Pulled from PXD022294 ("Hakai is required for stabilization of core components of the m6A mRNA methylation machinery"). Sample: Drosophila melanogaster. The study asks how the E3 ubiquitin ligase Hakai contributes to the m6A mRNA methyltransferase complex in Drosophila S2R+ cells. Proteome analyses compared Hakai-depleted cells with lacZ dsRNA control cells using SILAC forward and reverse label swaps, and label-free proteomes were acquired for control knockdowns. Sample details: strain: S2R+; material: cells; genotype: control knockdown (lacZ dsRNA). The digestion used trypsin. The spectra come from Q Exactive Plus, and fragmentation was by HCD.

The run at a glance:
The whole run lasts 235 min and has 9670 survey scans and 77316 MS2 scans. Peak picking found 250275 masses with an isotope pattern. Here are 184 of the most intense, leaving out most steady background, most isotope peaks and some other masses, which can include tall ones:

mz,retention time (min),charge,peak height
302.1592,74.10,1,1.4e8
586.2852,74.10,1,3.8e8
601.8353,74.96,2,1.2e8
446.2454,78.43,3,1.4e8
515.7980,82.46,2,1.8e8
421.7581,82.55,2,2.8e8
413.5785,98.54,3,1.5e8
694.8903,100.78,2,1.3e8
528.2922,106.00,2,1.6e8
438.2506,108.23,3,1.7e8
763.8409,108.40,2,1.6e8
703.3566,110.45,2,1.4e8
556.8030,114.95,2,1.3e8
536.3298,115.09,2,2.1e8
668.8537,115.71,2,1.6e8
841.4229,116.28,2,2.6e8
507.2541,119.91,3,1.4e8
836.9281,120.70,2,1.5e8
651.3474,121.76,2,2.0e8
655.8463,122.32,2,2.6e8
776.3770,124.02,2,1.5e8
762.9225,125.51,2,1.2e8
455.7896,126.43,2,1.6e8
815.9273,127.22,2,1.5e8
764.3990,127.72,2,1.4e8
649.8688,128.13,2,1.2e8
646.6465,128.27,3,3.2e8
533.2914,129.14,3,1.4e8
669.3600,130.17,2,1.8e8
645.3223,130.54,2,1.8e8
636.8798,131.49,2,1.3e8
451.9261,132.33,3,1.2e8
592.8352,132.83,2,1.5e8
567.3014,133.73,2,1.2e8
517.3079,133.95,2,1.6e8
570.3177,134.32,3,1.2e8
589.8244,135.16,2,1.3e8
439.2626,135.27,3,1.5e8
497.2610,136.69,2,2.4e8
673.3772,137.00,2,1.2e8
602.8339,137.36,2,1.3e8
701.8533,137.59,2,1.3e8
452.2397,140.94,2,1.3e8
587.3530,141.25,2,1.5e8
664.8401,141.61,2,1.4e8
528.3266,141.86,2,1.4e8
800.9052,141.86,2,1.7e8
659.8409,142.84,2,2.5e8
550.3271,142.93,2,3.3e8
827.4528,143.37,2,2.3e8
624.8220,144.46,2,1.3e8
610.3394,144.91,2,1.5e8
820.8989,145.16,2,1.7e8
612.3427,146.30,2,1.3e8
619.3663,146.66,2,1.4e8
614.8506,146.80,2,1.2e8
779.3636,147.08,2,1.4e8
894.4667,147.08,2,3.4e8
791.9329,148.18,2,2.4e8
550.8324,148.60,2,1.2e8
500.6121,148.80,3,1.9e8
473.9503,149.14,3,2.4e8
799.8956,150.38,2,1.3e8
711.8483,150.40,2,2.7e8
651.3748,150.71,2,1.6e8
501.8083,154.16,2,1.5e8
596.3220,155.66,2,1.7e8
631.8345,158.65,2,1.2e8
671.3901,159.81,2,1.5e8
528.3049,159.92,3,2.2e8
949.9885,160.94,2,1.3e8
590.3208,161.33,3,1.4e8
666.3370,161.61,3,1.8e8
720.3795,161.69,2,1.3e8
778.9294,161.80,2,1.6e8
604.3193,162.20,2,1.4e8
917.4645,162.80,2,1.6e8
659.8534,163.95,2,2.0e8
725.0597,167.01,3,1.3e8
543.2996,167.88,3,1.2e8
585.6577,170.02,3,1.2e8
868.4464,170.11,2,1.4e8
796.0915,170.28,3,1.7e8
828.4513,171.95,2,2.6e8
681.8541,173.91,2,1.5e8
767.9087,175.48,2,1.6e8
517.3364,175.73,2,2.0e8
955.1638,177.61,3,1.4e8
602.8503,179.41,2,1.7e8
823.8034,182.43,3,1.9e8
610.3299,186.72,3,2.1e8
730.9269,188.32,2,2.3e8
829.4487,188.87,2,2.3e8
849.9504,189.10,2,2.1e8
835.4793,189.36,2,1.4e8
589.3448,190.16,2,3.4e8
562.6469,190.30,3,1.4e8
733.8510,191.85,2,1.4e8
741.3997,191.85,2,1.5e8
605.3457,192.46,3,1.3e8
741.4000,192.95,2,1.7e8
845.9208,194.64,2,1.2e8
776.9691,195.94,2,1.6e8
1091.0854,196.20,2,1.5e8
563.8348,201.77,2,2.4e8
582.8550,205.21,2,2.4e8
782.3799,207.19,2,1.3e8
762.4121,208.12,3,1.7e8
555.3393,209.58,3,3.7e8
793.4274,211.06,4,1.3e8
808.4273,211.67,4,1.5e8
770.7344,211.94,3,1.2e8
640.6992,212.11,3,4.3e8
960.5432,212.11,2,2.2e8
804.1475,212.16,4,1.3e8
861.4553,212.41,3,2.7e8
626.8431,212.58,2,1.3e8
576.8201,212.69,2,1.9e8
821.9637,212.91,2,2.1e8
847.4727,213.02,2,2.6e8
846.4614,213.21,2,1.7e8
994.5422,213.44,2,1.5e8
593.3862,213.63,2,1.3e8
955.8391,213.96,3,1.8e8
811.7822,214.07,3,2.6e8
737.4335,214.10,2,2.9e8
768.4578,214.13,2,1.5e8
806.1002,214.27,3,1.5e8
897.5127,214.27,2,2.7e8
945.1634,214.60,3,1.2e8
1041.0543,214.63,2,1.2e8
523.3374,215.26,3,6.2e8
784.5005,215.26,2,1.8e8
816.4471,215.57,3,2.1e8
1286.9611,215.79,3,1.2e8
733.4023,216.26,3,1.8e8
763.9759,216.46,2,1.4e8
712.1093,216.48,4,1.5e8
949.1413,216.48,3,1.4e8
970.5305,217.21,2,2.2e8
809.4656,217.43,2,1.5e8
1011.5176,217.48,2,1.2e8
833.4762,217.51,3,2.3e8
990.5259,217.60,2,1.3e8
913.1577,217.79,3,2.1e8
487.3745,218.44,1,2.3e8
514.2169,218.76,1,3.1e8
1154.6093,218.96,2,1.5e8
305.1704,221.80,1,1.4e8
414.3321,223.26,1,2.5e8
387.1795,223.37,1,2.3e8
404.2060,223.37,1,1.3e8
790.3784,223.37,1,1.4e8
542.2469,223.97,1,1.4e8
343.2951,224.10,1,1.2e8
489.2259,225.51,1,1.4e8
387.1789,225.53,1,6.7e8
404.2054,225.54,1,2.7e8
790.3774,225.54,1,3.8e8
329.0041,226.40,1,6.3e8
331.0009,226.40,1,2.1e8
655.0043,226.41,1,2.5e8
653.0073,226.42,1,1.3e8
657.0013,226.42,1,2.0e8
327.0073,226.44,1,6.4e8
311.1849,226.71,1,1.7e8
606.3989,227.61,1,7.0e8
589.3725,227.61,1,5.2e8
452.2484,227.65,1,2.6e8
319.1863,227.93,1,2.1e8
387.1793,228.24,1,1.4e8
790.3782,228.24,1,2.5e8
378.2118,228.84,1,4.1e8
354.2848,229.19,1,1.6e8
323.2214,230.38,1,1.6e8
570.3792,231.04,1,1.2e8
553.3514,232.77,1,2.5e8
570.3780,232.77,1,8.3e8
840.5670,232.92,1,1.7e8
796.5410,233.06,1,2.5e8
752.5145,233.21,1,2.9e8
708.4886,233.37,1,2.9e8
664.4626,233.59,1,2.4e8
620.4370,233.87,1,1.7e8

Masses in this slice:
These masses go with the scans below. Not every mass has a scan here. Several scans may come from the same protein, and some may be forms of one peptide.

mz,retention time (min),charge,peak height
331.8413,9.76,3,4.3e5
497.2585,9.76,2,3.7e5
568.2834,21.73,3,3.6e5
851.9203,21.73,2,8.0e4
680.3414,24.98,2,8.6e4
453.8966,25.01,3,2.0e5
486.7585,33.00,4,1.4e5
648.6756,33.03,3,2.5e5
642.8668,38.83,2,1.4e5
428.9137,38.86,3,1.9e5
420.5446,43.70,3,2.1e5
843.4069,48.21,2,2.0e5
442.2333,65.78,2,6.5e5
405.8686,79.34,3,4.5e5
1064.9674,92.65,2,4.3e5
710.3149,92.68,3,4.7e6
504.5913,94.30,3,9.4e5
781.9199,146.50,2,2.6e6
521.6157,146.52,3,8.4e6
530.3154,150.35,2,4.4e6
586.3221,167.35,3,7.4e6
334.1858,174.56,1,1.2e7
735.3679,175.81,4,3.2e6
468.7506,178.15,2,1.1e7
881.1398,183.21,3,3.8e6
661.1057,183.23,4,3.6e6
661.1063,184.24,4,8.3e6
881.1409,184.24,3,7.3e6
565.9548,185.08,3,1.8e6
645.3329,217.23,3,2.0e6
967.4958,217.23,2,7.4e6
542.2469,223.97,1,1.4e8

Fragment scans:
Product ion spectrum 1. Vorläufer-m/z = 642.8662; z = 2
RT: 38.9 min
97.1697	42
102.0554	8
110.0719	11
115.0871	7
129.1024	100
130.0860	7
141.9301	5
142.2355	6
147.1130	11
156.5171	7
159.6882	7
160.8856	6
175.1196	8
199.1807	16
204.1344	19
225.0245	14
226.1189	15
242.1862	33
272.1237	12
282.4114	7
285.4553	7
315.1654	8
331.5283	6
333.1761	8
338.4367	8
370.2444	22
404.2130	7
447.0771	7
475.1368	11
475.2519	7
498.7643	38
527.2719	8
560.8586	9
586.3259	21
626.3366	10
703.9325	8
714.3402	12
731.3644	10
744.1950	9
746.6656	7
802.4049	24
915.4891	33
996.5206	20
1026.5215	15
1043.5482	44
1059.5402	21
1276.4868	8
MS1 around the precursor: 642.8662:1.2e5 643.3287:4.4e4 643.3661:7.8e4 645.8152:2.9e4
Top candidate: LKQLAQQAAEGK
How sure: high, 99%
Source protein: THO complex subunit 2 (tho2, E2QCS8)
Interpreted peaks: 129.1024 (y1-18); 1043.5482 (y10); 242.1862 (b2); 915.4891 (y9); 802.4049 (y8); 370.2444 (b3); 586.3259 (y11^2); 204.1344 (y2); 1026.5215 (y10-17); 714.3402 (y7-17); 272.1237 (int AAE); 147.1130 (y1); 731.3644 (y7); 102.0554 (immonium E); 315.1654 (y3-18); 333.1761 (y3); 475.2519 (y5); 404.2130 (y4); 130.0860 (y1-17)

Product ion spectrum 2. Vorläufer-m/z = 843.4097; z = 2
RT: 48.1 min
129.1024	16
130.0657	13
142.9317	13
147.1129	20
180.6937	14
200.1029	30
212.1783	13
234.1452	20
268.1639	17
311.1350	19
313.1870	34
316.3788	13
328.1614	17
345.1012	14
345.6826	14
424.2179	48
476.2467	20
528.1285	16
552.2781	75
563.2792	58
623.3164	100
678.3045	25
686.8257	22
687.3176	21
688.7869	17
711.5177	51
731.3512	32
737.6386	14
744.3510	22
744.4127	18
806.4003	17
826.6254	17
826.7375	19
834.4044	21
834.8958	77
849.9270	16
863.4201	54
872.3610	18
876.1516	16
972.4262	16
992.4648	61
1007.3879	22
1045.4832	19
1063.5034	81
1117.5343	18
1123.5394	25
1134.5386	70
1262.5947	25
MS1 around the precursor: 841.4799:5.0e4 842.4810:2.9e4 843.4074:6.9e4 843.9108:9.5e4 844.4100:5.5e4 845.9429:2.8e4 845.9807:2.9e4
Top candidate: (pyro)-QLAQQAAEGKDSNQSK
How sure: high, 99%
Source protein: THO complex subunit 2 (tho2, E2QCS8)
Interpreted peaks: 623.3164 (b6); 1063.5034 (y10); 834.8958 (prec-17^2); 552.2781 (b5); 1134.5386 (y11); 992.4648 (y9); 563.2792 (y5); 863.4201 (y8); 424.2179 (b4); 313.1870 (int LAQ); 731.3512 (y14^2); 200.1029 (int AQ); 1262.5947 (y12); 678.3045 (y6); 1123.5394 (b11); 686.8257 (y13-18^2); 687.3176 (y13-17^2); 834.4044 (prec-18^2); 234.1452 (y2); 147.1129 (y1); 476.2467 (y4); 1045.4832 (y10-18); 268.1639 (a3); 806.4003 (y7); 328.1614 (int AQQ); 129.1024 (y1-18)

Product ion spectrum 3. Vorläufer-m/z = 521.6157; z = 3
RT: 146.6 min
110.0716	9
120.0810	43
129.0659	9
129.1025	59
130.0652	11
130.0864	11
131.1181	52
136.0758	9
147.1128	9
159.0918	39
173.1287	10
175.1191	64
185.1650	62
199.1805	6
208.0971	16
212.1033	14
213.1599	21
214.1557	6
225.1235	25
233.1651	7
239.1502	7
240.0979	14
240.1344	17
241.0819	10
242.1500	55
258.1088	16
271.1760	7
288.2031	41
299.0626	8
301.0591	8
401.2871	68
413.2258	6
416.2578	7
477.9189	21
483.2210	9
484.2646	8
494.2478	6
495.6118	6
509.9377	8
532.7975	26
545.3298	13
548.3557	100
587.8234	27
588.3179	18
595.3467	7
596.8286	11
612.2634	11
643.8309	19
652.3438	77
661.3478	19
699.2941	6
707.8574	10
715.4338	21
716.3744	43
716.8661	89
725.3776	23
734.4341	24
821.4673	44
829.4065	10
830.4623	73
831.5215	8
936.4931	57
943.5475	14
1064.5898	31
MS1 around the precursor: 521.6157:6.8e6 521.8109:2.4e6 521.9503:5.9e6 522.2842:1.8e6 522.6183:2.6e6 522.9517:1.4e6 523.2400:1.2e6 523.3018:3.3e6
Top candidate: LQEQKDSWFLLR
How sure: high, 99%
Source protein: THO complex subunit 2 (tho2, E2QCS8)
Interpreted peaks: 548.3557 (y4); 716.8661 (y11-17^2); 652.3438 (y10-18^2); 401.2871 (y3); 175.1191 (y1); 936.4931 (y7); 242.1500 (b2); 821.4673 (y6); 716.3744 (y11-18^2); 120.0810 (immonium F); 288.2031 (y2); 159.0918 (immonium W); 1064.5898 (y8); 587.8234 (y9-18^2); 532.7975 (y8^2); 225.1235 (b2-17); 734.4341 (y5); 725.3776 (y11^2); 661.3478 (y10^2); 588.3179 (y9-17^2); 258.1088 (int QE); 240.0979 (int QE-18); 596.8286 (y9^2); 829.4065 (b7); 271.1760 (y2-17); 214.1557 (a2)
Probably mixed in: VLDGLGELVK (2+, m/z 521.81): 147.1128 (y1); 213.1599 (b2); 545.3298 (y5); 715.4338 (y7); 830.4623 (y8); 943.5475 (y9)

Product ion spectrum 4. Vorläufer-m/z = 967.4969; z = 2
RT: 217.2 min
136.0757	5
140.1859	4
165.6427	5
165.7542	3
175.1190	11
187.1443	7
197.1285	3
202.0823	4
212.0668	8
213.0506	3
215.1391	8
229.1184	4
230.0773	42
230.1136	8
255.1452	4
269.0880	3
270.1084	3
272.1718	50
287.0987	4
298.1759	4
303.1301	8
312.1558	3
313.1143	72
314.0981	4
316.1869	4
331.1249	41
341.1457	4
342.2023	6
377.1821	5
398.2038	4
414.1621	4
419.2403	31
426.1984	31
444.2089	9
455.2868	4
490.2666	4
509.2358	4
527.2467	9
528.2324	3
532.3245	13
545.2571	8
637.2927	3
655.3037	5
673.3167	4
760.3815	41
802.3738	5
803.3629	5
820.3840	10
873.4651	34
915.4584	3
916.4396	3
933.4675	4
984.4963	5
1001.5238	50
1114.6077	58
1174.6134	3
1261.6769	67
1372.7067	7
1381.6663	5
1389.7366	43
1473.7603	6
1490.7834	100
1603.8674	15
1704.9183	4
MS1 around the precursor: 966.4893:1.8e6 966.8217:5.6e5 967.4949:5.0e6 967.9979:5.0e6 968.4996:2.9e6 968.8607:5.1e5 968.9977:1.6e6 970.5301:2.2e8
Top candidate: NDTITQFLQLC(nem)LFPR
How sure: high, 99%
Source protein: THO complex subunit 2 (tho2, E2QCS8)
Interpreted peaks: 1490.7834 (y11); 313.1143 (b3-18); 1261.6769 (y9); 1114.6077 (y8); 272.1718 (y2); 1001.5238 (y7); 1389.7366 (y10); 230.0773 (b2); 331.1249 (b3); 760.3815 (y5); 873.4651 (y6); 426.1984 (b4-18); 419.2403 (y3); 1603.8674 (y12); 532.3245 (y4); 175.1190 (y1); 820.3840 (b7); 444.2089 (b4); 527.2467 (b5-18); 230.1136 (int TQ); 212.0668 (b2-18); 545.2571 (b5); 303.1301 (a3); 215.1391 (int TI); 187.1443 (int TI-28); 1372.7067 (y10-17); 1473.7603 (y11-17); 802.3738 (b7-18); 377.1821 (int TQF); 655.3037 (b6-18); 803.3629 (b7-17); 984.4963 (y7-17); 933.4675 (b8); 314.0981 (b3-17); 255.1452 (y2-17); 673.3167 (b6); 202.0823 (a2); 298.1759 (int TIT-18); 316.1869 (int TIT); 490.2666 (int ITQF); 1704.9183 (y13); 213.0506 (b2-17); 1174.6134 (b10); 916.4396 (b8-17); 915.4584 (b8-18); 197.1285 (int TI-18); 528.2324 (b5-17)

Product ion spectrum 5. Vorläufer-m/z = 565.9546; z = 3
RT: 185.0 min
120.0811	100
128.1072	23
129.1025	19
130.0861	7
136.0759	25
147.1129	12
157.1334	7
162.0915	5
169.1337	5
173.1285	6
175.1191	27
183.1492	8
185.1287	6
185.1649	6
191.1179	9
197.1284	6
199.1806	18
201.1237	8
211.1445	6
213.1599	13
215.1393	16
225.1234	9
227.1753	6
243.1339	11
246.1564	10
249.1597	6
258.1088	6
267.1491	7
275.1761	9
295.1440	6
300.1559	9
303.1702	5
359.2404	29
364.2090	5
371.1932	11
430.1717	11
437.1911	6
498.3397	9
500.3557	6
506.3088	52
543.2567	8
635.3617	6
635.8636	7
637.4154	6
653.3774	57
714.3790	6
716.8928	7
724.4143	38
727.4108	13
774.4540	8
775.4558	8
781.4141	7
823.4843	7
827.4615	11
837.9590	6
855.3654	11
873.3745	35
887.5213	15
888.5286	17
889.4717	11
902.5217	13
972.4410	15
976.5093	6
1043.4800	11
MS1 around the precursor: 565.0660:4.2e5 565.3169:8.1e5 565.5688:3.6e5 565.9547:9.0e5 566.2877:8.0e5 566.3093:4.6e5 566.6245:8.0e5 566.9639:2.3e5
Top candidate: EYHINTDVAFFLAR
How sure: high, 99%
Source protein: THO complex subunit 2 (tho2, E2QCS8)
Interpreted peaks: 120.0811 (immonium F); 653.3774 (y5); 506.3088 (y4); 724.4143 (y6); 873.3745 (b7); 359.2404 (y3); 175.1191 (y1); 136.0759 (immonium Y); 972.4410 (b8); 855.3654 (b7-18); 430.1717 (b3); 1043.4800 (b9); 246.1564 (y2); 543.2567 (b4); 823.4843 (y7); 267.1491 (int FF-28); 157.1334 (int LA-28); 437.1911 (b7^2); 185.1287 (int LA); 295.1440 (int FF)

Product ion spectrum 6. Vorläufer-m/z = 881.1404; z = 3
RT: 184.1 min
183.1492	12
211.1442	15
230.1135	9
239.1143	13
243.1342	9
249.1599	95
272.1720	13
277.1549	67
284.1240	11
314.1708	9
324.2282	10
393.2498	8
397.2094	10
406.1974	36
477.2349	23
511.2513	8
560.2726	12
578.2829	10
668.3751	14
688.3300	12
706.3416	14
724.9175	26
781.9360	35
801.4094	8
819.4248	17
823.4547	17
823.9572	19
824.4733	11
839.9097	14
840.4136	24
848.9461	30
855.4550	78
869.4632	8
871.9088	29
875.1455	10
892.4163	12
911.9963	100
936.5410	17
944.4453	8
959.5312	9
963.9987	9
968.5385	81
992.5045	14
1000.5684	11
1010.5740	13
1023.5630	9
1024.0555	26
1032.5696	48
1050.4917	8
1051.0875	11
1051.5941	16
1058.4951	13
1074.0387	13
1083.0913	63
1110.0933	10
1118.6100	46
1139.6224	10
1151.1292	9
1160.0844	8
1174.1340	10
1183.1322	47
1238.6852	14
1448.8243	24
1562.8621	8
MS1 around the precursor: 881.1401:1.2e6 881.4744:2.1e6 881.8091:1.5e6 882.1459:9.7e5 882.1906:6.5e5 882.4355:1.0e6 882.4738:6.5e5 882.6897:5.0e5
Top candidate: YLEATQLIM(ox)NPIVESVRPLHSSK
How sure: high, 99%
Source protein: THO complex subunit 2 (tho2, E2QCS8)
Interpreted peaks: 911.9963 (y16^2); 249.1599 (a2); 968.5385 (y17^2); 855.4550 (y15^2); 277.1549 (b2); 1083.0913 (y19^2); 1032.5696 (y18^2); 1183.1322 (y21^2); 1118.6100 (y20^2); 406.1974 (b3); 781.9360 (y14^2); 1024.0555 (y18-17^2); 724.9175 (y13^2); 1448.8243 (y13); 477.2349 (b4); 823.9572 (y15-64^2 isotope); 819.4248 (b7); 823.4547 (y15-64^2); 936.5410 (y17-64^2); 1051.5941 (y19-64^2 isotope); 211.1442 (int PI); 706.3416 (b6); 668.3751 (y6); 1238.6852 (y11); 1010.5740 (y9); 183.1492 (int PI-28); 688.3300 (b6-18); 560.2726 (b5-18); 1000.5684 (y18-64^2); 1051.0875 (y19-64^2); 824.4733 (y7); 1139.6224 (y10); 1174.1340 (y21-18^2); 578.2829 (b5); 1110.0933 (y20-17^2); 243.1342 (int LE); 230.1135 (int TQ); 1023.5630 (y18-18^2); 314.1708 (int LEA); 959.5312 (y17-18^2); 1151.1292 (y21-64^2); 1562.8621 (y14); 801.4094 (b7-18)

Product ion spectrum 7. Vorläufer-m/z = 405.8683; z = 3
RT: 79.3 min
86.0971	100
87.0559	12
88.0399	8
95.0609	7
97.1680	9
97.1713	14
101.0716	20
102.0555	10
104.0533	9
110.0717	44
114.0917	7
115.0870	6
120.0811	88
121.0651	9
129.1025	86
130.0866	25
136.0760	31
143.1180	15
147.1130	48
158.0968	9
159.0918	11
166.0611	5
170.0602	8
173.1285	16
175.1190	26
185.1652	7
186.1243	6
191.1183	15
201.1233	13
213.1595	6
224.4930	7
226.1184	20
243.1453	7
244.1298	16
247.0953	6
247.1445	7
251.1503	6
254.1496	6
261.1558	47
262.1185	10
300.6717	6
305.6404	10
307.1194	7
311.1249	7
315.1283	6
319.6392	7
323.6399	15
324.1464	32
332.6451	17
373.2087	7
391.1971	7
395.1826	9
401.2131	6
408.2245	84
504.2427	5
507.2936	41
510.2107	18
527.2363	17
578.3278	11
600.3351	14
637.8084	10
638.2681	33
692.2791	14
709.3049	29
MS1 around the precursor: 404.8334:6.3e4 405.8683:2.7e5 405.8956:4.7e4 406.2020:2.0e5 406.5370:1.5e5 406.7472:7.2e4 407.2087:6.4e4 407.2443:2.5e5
Top candidate: WHADQAVFNK
How sure: high, 99%
Source protein: THO complex subunit 2 (tho2, E2QCS8)
Interpreted peaks: 120.0811 (immonium F); 129.1025 (y1-18); 408.2245 (y3); 147.1130 (y1); 261.1558 (y2); 110.0717 (immonium H); 507.2936 (y4); 638.2681 (b5); 324.1464 (b2); 709.3049 (b6); 130.0866 (y1-17); 101.0716 (immonium Q); 510.2107 (b4); 244.1298 (y2-17); 692.2791 (b6-17); 87.0559 (immonium N); 159.0918 (immonium W); 578.3278 (y5); 262.1185 (int FN); 395.1826 (b3); 88.0399 (immonium D); 247.1445 (int VF); 391.1971 (y3-17); 243.1453 (y2-18); 311.1249 (b5-17^2); 319.6392 (b5^2); 315.1283 (int ADQ); 254.1496 (y4^2)

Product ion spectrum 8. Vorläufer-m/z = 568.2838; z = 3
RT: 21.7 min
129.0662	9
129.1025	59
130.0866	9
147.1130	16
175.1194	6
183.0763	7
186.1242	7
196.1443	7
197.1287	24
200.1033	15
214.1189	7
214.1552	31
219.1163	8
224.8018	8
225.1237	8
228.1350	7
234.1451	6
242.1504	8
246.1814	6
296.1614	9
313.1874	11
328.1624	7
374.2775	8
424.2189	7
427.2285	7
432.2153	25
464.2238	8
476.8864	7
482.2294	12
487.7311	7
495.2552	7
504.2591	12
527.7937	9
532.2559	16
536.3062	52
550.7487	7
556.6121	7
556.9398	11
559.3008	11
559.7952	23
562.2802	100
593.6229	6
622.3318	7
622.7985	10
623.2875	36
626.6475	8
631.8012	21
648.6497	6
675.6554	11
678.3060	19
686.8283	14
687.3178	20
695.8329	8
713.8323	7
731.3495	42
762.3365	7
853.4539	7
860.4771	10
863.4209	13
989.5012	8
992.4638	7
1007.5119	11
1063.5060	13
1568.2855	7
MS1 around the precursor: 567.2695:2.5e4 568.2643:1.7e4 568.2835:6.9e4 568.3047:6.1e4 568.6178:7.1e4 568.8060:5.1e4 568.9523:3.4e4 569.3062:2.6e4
Against scan 2, the neutral mass is about 17.02 Da heavier. Recurring here: scan 2's y1, y2, y6, y8, y9, y10 and y14^2.
Top candidate: QLAQQAAEGKDSNQSK
How sure: high, 99%
Source protein: THO complex subunit 2 (tho2, E2QCS8)
Interpreted peaks: 562.2802 (prec-18^3); 129.1025 (y1-18); 731.3495 (y14^2); 623.2875 (y12-17^2); 214.1552 (a2); 432.2153 (y8^2); 631.8012 (y12^2); 687.3178 (y13-17^2); 678.3060 (y6); 147.1130 (y1); 532.2559 (y10^2); 200.1033 (int AQ); 686.8283 (y13-18^2); 1063.5060 (y10); 863.4209 (y8); 313.1874 (b3); 622.7985 (y12-18^2); 130.0866 (y1-17); 296.1614 (b3-17); 242.1504 (b2); 464.2238 (y13^3); 695.8329 (y13^2); 225.1237 (b2-17); 424.2189 (b4-17); 487.7311 (y9-18^2); 328.1624 (int AQQ); 186.1242 (int GK); 622.3318 (b6-18); 992.4638 (y9); 234.1451 (y2)

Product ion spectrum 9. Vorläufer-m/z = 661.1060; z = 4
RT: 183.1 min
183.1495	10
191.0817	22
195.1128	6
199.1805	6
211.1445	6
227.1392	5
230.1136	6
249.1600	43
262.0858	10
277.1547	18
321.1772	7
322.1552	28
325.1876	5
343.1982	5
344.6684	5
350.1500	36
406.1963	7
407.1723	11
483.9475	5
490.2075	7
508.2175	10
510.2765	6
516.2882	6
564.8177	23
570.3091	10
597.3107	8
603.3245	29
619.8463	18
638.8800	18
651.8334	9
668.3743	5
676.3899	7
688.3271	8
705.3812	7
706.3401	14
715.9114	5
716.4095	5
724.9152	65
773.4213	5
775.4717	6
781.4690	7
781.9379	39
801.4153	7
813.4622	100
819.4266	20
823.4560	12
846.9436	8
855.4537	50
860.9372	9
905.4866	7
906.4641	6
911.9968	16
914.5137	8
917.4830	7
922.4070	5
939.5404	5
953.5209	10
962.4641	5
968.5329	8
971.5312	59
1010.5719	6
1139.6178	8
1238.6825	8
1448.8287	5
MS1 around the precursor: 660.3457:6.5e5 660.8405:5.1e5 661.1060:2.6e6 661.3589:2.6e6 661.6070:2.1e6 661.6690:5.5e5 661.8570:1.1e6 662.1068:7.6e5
Same neutral mass as scan 6, in a different charge state. Shared peaks include that scan's y10, y11, y13, y13^2, y14^2, y15^2, y16^2 and y17^2.
Top candidate: YLEATQLIM(ox)NPIVESVRPLHSSK
How sure: high, 99%
Source protein: THO complex subunit 2 (tho2, E2QCS8)
Interpreted peaks: 724.9152 (y13^2); 855.4537 (y15^2); 249.1600 (a2); 781.9379 (y14^2); 819.4266 (b7); 277.1547 (b2); 619.8463 (y11^2); 911.9968 (y16^2); 706.3401 (b6); 823.4560 (y15-64^2); 183.1495 (int PI-28); 570.3091 (y10^2); 262.0858 (int M(ox)N); 846.9436 (y15-17^2); 1139.6178 (y10); 968.5329 (y17^2); 688.3271 (b6-18); 1238.6825 (y11); 676.3899 (y12^2); 406.1963 (b3); 321.1772 (y3); 801.4153 (b7-18); 211.1445 (int PI); 1010.5719 (y9); 230.1136 (int TQ); 343.1982 (int TQL); 716.4095 (y13-17^2); 668.3743 (y6); 325.1876 (int NPI); 715.9114 (y13-18^2); 1448.8287 (y13); 773.4213 (y14-17^2)

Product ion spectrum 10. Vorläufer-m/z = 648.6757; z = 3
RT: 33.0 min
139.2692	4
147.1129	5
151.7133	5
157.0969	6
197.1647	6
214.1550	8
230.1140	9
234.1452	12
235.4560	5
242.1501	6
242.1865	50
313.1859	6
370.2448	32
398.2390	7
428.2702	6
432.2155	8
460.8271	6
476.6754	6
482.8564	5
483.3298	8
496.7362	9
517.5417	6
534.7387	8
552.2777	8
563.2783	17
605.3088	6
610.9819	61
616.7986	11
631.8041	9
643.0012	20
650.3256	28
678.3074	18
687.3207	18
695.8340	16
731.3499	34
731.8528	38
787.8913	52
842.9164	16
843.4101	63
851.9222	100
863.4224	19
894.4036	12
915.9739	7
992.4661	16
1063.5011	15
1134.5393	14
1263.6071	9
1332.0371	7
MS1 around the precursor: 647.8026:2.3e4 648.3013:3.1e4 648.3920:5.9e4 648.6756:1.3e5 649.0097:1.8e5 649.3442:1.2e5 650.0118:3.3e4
Against scan 8, this peptide measures about 241.18 Da heavier. Recurring here: scan 8's y6, y8, y8^2, y9, y10, y12^2, y13^2 and y14^2. Shifted by that mass: scan 8's b2 to 483.3298 (b4 here).
Top candidate: LKQLAQQAAEGKDSNQSK
How sure: high, 99%
Source protein: THO complex subunit 2 (tho2, E2QCS8)
Interpreted peaks: 851.9222 (y16^2); 843.4101 (y16-17^2); 610.9819 (y17^3); 787.8913 (y15^2); 242.1865 (b2); 731.8528 (y14^2 isotope); 731.3499 (y14^2); 370.2448 (b3); 643.0012 (prec-17^3); 863.4224 (y8); 678.3074 (y6); 687.3207 (y13-17^2); 563.2783 (y5); 695.8340 (y13^2); 992.4661 (y9); 842.9164 (y16-18^2); 1063.5011 (y10); 1134.5393 (y11); 234.1452 (y2); 230.1140 (y4-17^2); 631.8041 (y12^2); 496.7362 (y9^2); 432.2155 (y8^2); 483.3298 (b4); 214.1550 (int QL-28); 915.9739 (y17^2); 313.1859 (int QLA); 242.1501 (int QL); 147.1129 (y1)

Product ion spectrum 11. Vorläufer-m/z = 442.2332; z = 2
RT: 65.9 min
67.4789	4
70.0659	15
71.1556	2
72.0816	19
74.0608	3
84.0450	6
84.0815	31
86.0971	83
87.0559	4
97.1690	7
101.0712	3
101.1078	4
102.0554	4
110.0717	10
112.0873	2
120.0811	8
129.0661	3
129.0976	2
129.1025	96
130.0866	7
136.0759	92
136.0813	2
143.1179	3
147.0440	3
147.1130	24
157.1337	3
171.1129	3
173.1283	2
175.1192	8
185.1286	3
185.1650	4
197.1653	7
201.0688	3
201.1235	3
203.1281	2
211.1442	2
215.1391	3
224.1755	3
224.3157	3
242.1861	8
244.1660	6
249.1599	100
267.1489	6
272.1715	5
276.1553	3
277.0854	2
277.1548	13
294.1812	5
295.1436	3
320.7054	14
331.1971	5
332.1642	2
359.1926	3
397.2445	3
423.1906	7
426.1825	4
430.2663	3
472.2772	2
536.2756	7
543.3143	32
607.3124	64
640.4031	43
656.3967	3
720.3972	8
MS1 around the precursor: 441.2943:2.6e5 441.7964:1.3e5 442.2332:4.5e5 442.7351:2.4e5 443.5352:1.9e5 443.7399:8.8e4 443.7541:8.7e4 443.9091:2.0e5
Top candidate: YIALM(ox)EK
How sure: high, 99%
Source protein: THO complex subunit 2 (tho2, E2QCS8)
Interpreted peaks: 249.1599 (a2); 129.1025 (y1-18); 136.0759 (immonium Y); 86.0971 (immonium L/I); 607.3124 (y5); 543.3143 (y5-64); 84.0815 (immonium K-17); 147.1130 (y1); 277.1548 (b2); 720.3972 (y6); 536.2756 (y4); 423.1906 (y3); 130.0866 (y1-17); 84.0450 (immonium E-18); 102.0554 (immonium E); 101.1078 (immonium K); 656.3967 (y6-64); 185.1286 (int IA); 359.1926 (y3-64); 276.1553 (y2); 157.1337 (int IA-28); 277.0854 (int M(ox)E); 472.2772 (y4-64); 332.1642 (int ALM(ox))

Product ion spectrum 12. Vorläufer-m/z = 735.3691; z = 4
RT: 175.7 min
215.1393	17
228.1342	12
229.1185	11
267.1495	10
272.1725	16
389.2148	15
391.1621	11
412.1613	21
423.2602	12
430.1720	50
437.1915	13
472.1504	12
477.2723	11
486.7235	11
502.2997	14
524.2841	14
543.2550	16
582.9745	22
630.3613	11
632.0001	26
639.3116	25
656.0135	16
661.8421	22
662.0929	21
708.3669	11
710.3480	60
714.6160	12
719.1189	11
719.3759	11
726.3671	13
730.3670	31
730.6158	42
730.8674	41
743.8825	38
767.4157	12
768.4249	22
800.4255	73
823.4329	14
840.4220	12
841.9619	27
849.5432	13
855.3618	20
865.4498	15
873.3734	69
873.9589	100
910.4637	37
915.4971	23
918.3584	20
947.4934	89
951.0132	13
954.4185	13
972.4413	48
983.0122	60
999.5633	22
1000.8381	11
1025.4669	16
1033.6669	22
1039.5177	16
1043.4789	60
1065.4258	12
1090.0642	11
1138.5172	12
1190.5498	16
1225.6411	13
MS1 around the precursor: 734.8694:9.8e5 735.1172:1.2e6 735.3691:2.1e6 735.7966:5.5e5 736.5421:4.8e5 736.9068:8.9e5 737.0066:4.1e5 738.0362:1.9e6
Top candidate: EYHINTDVAFFLARPM(ox)FTHQINQK picked at isotope +2
How sure: high, 98%
Source protein: THO complex subunit 2 (tho2, E2QCS8)
Interpreted peaks: 873.9589 (y14^2); 947.4934 (y15^2); 800.4255 (y13^2); 873.3734 (b7); 983.0122 (y16^2); 1043.4789 (b9); 430.1720 (b3); 972.4413 (b8); 730.6158 (prec-17^4); 730.8674 (prec-17^4 isotope); 743.8825 (y12^2); 730.3670 (prec-18^4); 841.9619 (y14-64^2); 632.0001 (y15^3); 915.4971 (y15-64^2); 582.9745 (y14^3); 661.8421 (y22^4); 768.4249 (y13-64^2); 662.0929 (y22^4 isotope); 412.1613 (b3-18); 855.3618 (b7-18); 1190.5498 (b10); 1025.4669 (b9-18); 543.2550 (b4); 865.4498 (y14-17^2); 389.2148 (y3); 502.2997 (y4); 437.1915 (b7^2); 951.0132 (y16-64^2); 767.4157 (y6); 228.1342 (int IN); 630.3613 (y5); 1090.0642 (y18^2); 708.3669 (y11^2); 486.7235 (b8^2)

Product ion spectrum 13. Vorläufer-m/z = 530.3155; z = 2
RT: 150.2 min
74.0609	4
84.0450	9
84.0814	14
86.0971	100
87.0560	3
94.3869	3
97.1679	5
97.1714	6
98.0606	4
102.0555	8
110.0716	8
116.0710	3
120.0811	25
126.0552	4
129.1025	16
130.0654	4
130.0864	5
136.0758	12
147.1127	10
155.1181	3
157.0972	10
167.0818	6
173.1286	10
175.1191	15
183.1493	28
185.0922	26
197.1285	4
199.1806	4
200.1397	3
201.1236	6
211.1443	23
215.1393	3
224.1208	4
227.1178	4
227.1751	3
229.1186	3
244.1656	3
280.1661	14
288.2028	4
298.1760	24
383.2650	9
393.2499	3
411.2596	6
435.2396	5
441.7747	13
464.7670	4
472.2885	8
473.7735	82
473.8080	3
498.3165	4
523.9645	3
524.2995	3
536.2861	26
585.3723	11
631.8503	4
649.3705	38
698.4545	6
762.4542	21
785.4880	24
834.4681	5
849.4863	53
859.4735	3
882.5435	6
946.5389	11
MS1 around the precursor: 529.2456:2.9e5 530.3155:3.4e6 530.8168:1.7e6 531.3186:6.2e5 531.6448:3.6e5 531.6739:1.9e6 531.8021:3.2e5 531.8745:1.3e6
Top candidate: LPSIITM(ox)LR
How sure: high, 99%
Source protein: THO complex subunit 2 (tho2, E2QCS8)
Interpreted peaks: 86.0971 (immonium L/I); 473.7735 (y8^2); 849.4863 (y7); 649.3705 (y5); 183.1493 (a2); 185.0922 (int PS); 536.2861 (y4); 785.4880 (y7-64); 298.1760 (b3); 211.1443 (b2); 762.4542 (y6); 175.1191 (y1); 280.1661 (b3-18); 441.7747 (y8-64^2); 585.3723 (y5-64); 946.5389 (y8); 173.1286 (int SI-28); 157.0972 (int PS-28); 383.2650 (a4); 472.2885 (y4-64); 201.1236 (int SI); 167.0818 (int PS-18); 698.4545 (y6-64); 882.5435 (y8-64); 411.2596 (b4); 435.2396 (y3); 199.1806 (int II-28); 288.2028 (y2); 197.1285 (int IT-18); 464.7670 (y8-18^2); 74.0609 (immonium T); 498.3165 (prec-64^2); 393.2499 (b4-18); 215.1393 (int IT); 227.1751 (int II)

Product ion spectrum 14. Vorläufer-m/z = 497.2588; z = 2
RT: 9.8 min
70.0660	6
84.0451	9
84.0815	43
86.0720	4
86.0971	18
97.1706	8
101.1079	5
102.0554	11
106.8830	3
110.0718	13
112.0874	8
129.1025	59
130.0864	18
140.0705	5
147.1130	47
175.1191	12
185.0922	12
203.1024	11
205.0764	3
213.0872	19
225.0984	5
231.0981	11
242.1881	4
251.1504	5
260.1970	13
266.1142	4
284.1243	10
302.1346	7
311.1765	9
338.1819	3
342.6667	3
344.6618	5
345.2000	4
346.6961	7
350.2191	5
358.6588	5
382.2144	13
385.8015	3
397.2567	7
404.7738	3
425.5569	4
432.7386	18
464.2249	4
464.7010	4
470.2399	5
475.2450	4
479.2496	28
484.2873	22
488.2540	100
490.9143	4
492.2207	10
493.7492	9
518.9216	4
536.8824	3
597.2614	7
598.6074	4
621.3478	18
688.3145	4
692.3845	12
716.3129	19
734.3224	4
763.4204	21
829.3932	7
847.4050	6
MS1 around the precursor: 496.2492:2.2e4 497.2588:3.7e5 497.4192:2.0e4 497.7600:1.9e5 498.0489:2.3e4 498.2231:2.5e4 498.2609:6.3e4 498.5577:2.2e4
Top candidate: ETAAHSHLK
How sure: high, 99%
Source protein: THO complex subunit 2 (tho2, E2QCS8)
Interpreted peaks: 488.2540 (prec-18^2); 129.1025 (y1-18); 147.1130 (y1); 84.0815 (immonium K-17); 484.2873 (y4); 763.4204 (y7); 716.3129 (b7-18); 213.0872 (b2-18); 130.0864 (y1-17); 86.0971 (immonium L/I); 432.7386 (y8^2); 621.3478 (y5); 382.2144 (y7^2); 110.0718 (immonium H); 260.1970 (y2); 692.3845 (y6); 231.0981 (b2); 102.0554 (a1); 203.1024 (a2); 284.1243 (b3-18); 492.2207 (b5-18); 311.1765 (y5^2); 84.0451 (immonium E-18); 829.3932 (b8-18); 346.6961 (y6^2); 302.1346 (b3); 597.2614 (b6); 397.2567 (y3); 847.4050 (b8); 251.1504 (int HL); 225.0984 (int HS); 358.6588 (b7-18^2); 101.1079 (immonium K); 734.3224 (b7); 475.2450 (int HSHL); 242.1881 (y2-18); 338.1819 (y6-17^2)

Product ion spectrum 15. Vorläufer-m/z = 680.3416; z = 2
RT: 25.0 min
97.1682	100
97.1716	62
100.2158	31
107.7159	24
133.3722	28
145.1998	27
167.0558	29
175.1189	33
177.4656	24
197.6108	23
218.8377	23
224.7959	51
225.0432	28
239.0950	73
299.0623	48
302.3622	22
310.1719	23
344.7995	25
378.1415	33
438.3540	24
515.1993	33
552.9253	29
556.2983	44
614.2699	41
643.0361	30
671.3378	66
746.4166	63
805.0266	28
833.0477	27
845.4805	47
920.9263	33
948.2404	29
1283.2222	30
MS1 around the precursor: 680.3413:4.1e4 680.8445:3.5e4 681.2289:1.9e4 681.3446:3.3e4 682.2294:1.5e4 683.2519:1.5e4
Top candidate: (pyro)-QHEHVDKISQR
How sure: high, 99%
Source protein: THO complex subunit 2 (tho2, E2QCS8)
Interpreted peaks: 671.3378 (prec-18^2); 746.4166 (y6); 845.4805 (y7); 556.2983 (y9^2); 614.2699 (b5); 515.1993 (b4); 175.1189 (y1); 378.1415 (b3)

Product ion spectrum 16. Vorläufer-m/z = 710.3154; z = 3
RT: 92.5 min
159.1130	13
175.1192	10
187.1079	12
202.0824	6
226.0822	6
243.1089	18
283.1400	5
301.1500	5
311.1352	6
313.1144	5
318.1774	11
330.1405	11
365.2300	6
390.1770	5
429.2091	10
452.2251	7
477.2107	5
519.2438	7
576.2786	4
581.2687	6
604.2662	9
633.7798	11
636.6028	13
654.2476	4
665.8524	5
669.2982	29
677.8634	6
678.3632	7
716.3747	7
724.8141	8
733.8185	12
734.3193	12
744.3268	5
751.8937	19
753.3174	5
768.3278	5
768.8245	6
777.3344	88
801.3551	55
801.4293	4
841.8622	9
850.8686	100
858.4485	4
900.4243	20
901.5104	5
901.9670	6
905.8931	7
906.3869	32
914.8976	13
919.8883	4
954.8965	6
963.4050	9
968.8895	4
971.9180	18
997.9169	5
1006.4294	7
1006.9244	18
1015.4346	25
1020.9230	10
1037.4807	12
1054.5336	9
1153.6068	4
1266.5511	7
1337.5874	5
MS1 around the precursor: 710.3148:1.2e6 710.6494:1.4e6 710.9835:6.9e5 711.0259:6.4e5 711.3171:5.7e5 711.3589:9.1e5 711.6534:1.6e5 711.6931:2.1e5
Top candidate: VSNQFSEANDHVGYENYR
How sure: high, 99%
Source protein: THO complex subunit 2 (tho2, E2QCS8)
Interpreted peaks: 850.8686 (y14^2); 777.3344 (y13^2); 801.3551 (y6); 906.3869 (y15-17^2); 669.2982 (y11^2); 1015.4346 (y17^2); 900.4243 (y7); 1006.9244 (y17-17^2); 971.9180 (y16^2); 243.1089 (int NQ); 914.8976 (y15^2); 159.1130 (a2); 1037.4807 (y8); 187.1079 (b2); 734.3193 (y12^2 isotope); 733.8185 (y12^2); 330.1405 (int SNQ); 633.7798 (y10^2); 429.2091 (b4); 175.1192 (y1); 963.4050 (y16-17^2); 841.8622 (y14-18^2); 724.8141 (y12-18^2); 452.2251 (y3); 1266.5511 (y10); 905.8931 (y15-18^2); 519.2438 (y8^2); 1006.4294 (y17-18^2); 768.8245 (y13-17^2); 581.2687 (y4); 202.0824 (int SN); 390.1770 (int NQF); 768.3278 (y13-18^2); 477.2107 (int SNQF); 283.1400 (b3-18); 301.1500 (b3); 1337.5874 (y11); 744.3268 (y5); 576.2786 (b5)

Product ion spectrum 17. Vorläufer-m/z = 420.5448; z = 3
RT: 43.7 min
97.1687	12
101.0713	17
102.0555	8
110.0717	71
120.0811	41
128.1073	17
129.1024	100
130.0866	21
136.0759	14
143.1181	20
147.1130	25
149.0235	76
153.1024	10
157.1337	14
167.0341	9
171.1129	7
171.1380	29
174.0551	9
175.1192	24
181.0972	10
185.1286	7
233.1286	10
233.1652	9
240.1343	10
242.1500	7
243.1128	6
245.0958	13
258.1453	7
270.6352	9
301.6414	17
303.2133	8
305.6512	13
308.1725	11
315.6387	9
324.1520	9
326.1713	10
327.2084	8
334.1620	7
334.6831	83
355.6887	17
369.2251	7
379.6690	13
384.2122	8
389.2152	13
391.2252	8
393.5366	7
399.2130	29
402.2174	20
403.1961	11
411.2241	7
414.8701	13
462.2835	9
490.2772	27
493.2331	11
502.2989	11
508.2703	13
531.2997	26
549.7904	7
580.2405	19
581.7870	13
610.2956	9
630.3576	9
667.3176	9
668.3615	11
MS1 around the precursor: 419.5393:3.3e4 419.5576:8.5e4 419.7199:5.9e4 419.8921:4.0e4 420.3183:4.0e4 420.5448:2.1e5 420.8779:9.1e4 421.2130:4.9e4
Top candidate: PM(ox)FTHQINQK
How sure: high, 99%
Source protein: THO complex subunit 2 (tho2, E2QCS8)
Interpreted peaks: 129.1024 (y1-18); 110.0717 (immonium H); 120.0811 (immonium F); 399.2130 (prec-64^3); 147.1130 (y1); 130.0866 (y1-17); 101.0713 (immonium Q); 389.2152 (y3); 245.0958 (b2); 414.8701 (prec-17^3); 508.2703 (y8^2); 379.6690 (b6^2); 581.7870 (y9^2); 493.2331 (b8^2); 502.2989 (y4); 181.0972 (b2-64); 630.3576 (y5); 315.6387 (b5^2); 384.2122 (y6^2); 258.1453 (y2-17); 549.7904 (y9-64^2)

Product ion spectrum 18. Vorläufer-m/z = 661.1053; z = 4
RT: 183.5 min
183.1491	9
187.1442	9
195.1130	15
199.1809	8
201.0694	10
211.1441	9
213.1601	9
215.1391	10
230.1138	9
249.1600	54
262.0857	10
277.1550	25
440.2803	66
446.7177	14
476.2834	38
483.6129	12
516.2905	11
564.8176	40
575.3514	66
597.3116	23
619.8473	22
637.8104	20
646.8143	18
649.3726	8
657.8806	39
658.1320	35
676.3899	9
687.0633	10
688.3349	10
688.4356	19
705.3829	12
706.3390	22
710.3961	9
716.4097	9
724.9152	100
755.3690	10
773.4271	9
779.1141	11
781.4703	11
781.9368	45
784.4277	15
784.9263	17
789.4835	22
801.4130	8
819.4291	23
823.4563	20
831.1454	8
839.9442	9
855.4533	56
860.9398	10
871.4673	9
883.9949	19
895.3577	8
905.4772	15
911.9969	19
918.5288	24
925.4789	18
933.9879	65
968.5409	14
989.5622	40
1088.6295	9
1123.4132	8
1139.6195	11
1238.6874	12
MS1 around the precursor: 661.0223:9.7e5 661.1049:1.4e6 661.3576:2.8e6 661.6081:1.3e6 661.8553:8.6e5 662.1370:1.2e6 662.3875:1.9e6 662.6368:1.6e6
The same precursor as scan 9 and at about the same time. Recurring here: that scan's y11, y11^2, y12^2, y13^2, y14^2, y15^2, y16^2 and y17^2.
Top candidate: YLEATQLIM(ox)NPIVESVRPLHSSK
How sure: fairly high, 90%
Source protein: THO complex subunit 2 (tho2, E2QCS8)
Interpreted peaks: 724.9152 (y13^2); 855.4533 (y15^2); 249.1600 (a2); 781.9368 (y14^2); 277.1550 (b2); 819.4291 (b7); 619.8473 (y11^2); 706.3390 (b6); 823.4563 (y15-64^2); 911.9969 (y16^2); 968.5409 (y17^2); 483.6129 (y13^3); 1238.6874 (y11); 1139.6195 (y10); 688.3349 (b6-18); 676.3899 (y12^2); 773.4271 (y14-17^2); 801.4130 (b7-18)
Probably mixed in: IGNQNLDHVAETIVSITR (3+, m/z 660.69): 476.2834 (y4); 575.3514 (y5); 688.4356 (y6); 755.3690 (b7); 789.4835 (y7); 918.5288 (y8); 989.5622 (y9); 1088.6295 (y10)

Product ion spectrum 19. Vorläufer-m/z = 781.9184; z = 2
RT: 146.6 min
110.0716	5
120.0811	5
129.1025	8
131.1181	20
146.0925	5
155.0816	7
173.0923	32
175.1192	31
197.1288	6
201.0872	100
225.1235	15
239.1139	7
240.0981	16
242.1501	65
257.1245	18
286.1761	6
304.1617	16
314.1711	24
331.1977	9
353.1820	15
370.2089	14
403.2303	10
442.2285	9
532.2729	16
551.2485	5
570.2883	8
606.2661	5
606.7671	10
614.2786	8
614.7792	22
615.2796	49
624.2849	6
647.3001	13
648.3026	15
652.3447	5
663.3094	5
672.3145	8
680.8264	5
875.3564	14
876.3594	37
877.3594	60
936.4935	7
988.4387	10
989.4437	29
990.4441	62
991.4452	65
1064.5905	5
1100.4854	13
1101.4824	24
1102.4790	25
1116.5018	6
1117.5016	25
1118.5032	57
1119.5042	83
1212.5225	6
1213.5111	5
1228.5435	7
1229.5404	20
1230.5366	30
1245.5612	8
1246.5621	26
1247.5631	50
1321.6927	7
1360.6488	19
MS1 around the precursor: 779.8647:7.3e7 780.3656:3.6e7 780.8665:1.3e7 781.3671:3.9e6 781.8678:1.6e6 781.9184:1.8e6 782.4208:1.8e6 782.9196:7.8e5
The same neutral mass as scan 3, in a different charge state and at about the same time. Shared peaks include scan 3's b2, y1, y7 and y8.
Top candidate: LQEQKDSWFLLR
How sure: fairly high, 90%
Source protein: THO complex subunit 2 (tho2, E2QCS8)
Interpreted peaks: 242.1501 (b2); 175.1192 (y1); 225.1235 (b2-17); 353.1820 (b3-18); 936.4935 (y7); 1321.6927 (y10); 120.0811 (immonium F); 1064.5905 (y8); 652.3447 (y10-18^2)

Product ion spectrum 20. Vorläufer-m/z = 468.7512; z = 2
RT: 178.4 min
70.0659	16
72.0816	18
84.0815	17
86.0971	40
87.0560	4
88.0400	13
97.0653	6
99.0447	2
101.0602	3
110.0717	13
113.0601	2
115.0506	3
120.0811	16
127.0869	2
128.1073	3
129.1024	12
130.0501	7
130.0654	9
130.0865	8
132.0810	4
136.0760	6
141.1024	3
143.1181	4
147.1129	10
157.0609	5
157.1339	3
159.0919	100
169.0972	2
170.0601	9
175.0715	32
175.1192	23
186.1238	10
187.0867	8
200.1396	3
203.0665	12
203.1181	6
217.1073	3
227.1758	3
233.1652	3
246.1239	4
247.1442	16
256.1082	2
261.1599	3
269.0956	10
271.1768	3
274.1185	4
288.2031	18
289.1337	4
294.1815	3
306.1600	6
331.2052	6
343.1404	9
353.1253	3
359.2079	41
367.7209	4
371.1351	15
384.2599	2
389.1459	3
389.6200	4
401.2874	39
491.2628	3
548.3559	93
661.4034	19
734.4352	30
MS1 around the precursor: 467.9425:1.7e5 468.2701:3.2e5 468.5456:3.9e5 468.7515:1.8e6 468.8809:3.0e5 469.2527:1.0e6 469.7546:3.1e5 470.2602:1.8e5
Relative to scan 3, this peptide measures about 626.34 Da lighter. The peaks in common include that scan's y1, y2, y3, y4 and y5. Moved by the same mass: scan 3's b7 to 203.0665 (b2 here).
Top candidate: DSWFLLR
How sure: high, 99%
Source protein: THO complex subunit 2 (tho2, E2QCS8)
Interpreted peaks: 159.0919 (immonium W); 548.3559 (y4); 359.2079 (y5-17^2); 86.0971 (immonium L/I); 401.2874 (y3); 175.0715 (a2); 734.4352 (y5); 175.1192 (y1); 288.2031 (y2); 120.0811 (immonium F); 371.1351 (b3-18); 88.0400 (a1); 203.0665 (b2); 246.1239 (int SW-28); 274.1185 (int SW); 367.7209 (y5^2); 271.1768 (y2-17); 233.1652 (int FL-28); 389.1459 (b3); 261.1599 (int FL); 227.1758 (int LL); 384.2599 (y3-17); 256.1082 (int SW-18)

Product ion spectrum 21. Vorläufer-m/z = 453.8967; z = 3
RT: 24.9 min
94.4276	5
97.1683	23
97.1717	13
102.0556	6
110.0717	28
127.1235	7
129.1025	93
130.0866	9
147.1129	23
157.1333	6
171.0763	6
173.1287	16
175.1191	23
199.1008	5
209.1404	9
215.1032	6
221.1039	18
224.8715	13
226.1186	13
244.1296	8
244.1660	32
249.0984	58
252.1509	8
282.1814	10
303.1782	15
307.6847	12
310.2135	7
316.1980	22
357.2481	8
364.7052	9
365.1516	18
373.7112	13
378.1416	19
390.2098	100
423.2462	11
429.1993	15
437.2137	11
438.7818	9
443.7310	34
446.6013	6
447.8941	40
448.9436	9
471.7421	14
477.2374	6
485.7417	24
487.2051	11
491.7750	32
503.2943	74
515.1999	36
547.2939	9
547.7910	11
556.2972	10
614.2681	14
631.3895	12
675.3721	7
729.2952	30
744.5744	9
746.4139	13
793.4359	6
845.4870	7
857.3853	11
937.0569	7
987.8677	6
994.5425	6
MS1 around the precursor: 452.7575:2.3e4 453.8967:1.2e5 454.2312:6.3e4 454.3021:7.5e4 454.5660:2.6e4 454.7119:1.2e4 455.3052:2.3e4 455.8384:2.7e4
Same neutral mass as scan 15, at another charge and at about the same time. Recurring here: that scan's b3, b4, b5, y1, y6, y7 and y9^2.
Top candidate: (pyro)-QHEHVDKISQR
How sure: high, 99%
Source protein: THO complex subunit 2 (tho2, E2QCS8)
Interpreted peaks: 390.2098 (y3); 503.2943 (y4); 249.0984 (b2); 447.8941 (prec-18^3); 515.1999 (b4); 491.7750 (y8^2); 729.2952 (b6); 110.0717 (immonium H); 485.7417 (b8^2); 175.1191 (y1); 316.1980 (y5^2); 378.1416 (b3); 221.1039 (a2); 365.1516 (b6^2); 303.1782 (y2); 429.1993 (b7^2); 614.2681 (b5); 373.7112 (y6^2); 746.4139 (y6); 631.3895 (y5); 307.6847 (y5-17^2); 857.3853 (b7); 423.2462 (y7^2); 547.7910 (y9-18^2 isotope); 487.2051 (a4); 556.2972 (y9^2); 547.2939 (y9-18^2); 364.7052 (y6-18^2); 252.1509 (y4^2); 244.1296 (int DK); 845.4870 (y7); 215.1032 (int VD); 102.0556 (immonium E)

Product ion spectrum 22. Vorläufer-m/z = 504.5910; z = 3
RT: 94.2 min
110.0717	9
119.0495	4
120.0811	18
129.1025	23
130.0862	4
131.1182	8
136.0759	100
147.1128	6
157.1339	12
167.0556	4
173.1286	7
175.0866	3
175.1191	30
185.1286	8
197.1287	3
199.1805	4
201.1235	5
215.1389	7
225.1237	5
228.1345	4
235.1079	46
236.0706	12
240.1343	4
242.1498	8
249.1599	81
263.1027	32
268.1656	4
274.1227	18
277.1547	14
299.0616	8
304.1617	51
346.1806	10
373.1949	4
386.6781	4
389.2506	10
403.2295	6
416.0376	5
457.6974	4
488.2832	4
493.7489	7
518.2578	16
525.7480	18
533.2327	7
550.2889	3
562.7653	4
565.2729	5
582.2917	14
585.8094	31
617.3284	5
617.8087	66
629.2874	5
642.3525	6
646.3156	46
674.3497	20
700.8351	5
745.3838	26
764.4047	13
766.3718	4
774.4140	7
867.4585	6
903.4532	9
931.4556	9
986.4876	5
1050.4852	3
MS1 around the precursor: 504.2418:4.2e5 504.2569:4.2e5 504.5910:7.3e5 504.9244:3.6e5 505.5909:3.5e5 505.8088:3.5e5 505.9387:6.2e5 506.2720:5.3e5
Top candidate: YIALM(ox)EKLNDER picked at isotope +1
How sure: high, 99%
Source protein: THO complex subunit 2 (tho2, E2QCS8)
Interpreted peaks: 136.0759 (immonium Y); 249.1599 (a2); 617.8087 (y10^2); 304.1617 (y2); 646.3156 (y5); 585.8094 (y10-64^2); 175.1191 (y1); 674.3497 (y11^2); 525.7480 (y8^2); 277.1547 (b2); 582.2917 (y9^2); 157.1339 (int IA-28); 903.4532 (y7); 185.1286 (int IA); 493.7489 (y8-64^2); 533.2327 (y4); 774.4140 (y6); 642.3525 (y11-64^2); 629.2874 (y5-17); 986.4876 (y8-64); 228.1345 (int LN); 1050.4852 (y8); 550.2889 (y9-64^2)

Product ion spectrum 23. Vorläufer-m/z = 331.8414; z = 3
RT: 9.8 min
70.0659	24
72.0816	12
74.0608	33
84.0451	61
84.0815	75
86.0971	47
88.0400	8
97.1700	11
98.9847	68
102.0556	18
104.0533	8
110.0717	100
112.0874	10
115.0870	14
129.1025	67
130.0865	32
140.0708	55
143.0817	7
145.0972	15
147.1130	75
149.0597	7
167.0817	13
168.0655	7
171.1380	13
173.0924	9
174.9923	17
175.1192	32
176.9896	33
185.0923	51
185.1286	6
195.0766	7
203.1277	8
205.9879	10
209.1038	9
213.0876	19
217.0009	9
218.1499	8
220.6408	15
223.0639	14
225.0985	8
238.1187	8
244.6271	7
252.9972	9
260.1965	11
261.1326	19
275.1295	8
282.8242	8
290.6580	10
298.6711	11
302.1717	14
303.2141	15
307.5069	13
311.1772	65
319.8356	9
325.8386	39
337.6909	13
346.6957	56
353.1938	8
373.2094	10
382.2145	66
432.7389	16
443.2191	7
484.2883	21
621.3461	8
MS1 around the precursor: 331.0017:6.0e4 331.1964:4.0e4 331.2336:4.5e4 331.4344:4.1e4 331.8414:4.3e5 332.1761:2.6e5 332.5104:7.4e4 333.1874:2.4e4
Same neutral mass as scan 14, in a different charge state and at about the same time. Recurring here: that scan's y1, y2, y4, y5, y5^2, y6^2, y7^2 and y8^2.
Top candidate: ETAAHSHLK
How sure: high, 99%
Source protein: THO complex subunit 2 (tho2, E2QCS8)
Interpreted peaks: 110.0717 (immonium H); 147.1130 (y1); 84.0815 (immonium K-17); 129.1025 (y1-18); 382.2145 (y7^2); 311.1772 (y5^2); 84.0451 (immonium E-18); 346.6957 (y6^2); 86.0971 (immonium L/I); 325.8386 (prec-18^3); 74.0608 (y1^2); 130.0865 (y1-17); 484.2883 (y4); 213.0876 (b2-18); 102.0556 (a1); 432.7389 (y8^2); 145.0972 (int TA-28); 302.1717 (y5-18^2); 115.0870 (int AA-28); 337.6909 (y6-18^2); 260.1965 (y2); 373.2094 (y7-18^2); 209.1038 (int AH); 173.0924 (int TA); 225.0985 (int HS); 621.3461 (y5); 143.0817 (int AA)

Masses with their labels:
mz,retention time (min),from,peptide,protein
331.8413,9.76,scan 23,ETAAHSHLK,tho2
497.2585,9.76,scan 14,ETAAHSHLK,tho2
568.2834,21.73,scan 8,QLAQQAAEGKDSNQSK,tho2
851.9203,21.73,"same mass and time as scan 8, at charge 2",QLAQQAAEGKDSNQSK,tho2
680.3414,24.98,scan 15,(pyro)-QHEHVDKISQR,tho2
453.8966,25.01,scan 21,(pyro)-QHEHVDKISQR,tho2
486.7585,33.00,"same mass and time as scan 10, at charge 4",LKQLAQQAAEGKDSNQSK,tho2
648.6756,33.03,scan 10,LKQLAQQAAEGKDSNQSK,tho2
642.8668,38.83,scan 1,LKQLAQQAAEGK,tho2
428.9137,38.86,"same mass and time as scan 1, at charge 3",LKQLAQQAAEGK,tho2
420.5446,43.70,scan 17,PM(ox)FTHQINQK,tho2
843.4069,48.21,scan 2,(pyro)-QLAQQAAEGKDSNQSK,tho2
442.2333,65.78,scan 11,YIALM(ox)EK,tho2
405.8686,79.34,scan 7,WHADQAVFNK,tho2
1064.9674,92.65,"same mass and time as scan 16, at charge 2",VSNQFSEANDHVGYENYR,tho2
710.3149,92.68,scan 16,VSNQFSEANDHVGYENYR,tho2
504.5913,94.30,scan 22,YIALM(ox)EKLNDER picked at isotope +1,tho2
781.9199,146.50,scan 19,LQEQKDSWFLLR,tho2
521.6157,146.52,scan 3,LQEQKDSWFLLR,tho2
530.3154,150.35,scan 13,LPSIITM(ox)LR,tho2
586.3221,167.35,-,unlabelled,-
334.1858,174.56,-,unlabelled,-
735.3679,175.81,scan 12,EYHINTDVAFFLARPM(ox)FTHQINQK picked at isotope +2,tho2
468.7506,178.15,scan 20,DSWFLLR,tho2
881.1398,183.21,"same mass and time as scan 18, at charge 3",YLEATQLIM(ox)NPIVESVRPLHSSK,tho2
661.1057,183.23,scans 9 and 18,YLEATQLIM(ox)NPIVESVRPLHSSK,tho2
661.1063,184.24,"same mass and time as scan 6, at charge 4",YLEATQLIM(ox)NPIVESVRPLHSSK,tho2
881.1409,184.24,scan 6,YLEATQLIM(ox)NPIVESVRPLHSSK,tho2
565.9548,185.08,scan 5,EYHINTDVAFFLAR,tho2
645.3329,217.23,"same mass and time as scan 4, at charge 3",NDTITQFLQLC(nem)LFPR,tho2
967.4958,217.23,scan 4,NDTITQFLQLC(nem)LFPR,tho2
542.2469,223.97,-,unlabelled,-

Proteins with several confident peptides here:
- Scans 1, 2, 3, 4, 5, 6, 7, 8, 9, 10, 11, 12, 13, 14, 15, 16, 17, 18, 19, 20, 21, 22 and 23: 17 peptides of THO complex subunit 2 (tho2, E2QCS8). These scans cover residues 818-826, 859-891, 914-936, 971-988, 996-1007, 1010-1032, 1039-1053, 1121-1130 and 1144-1161 of its 1642 residues.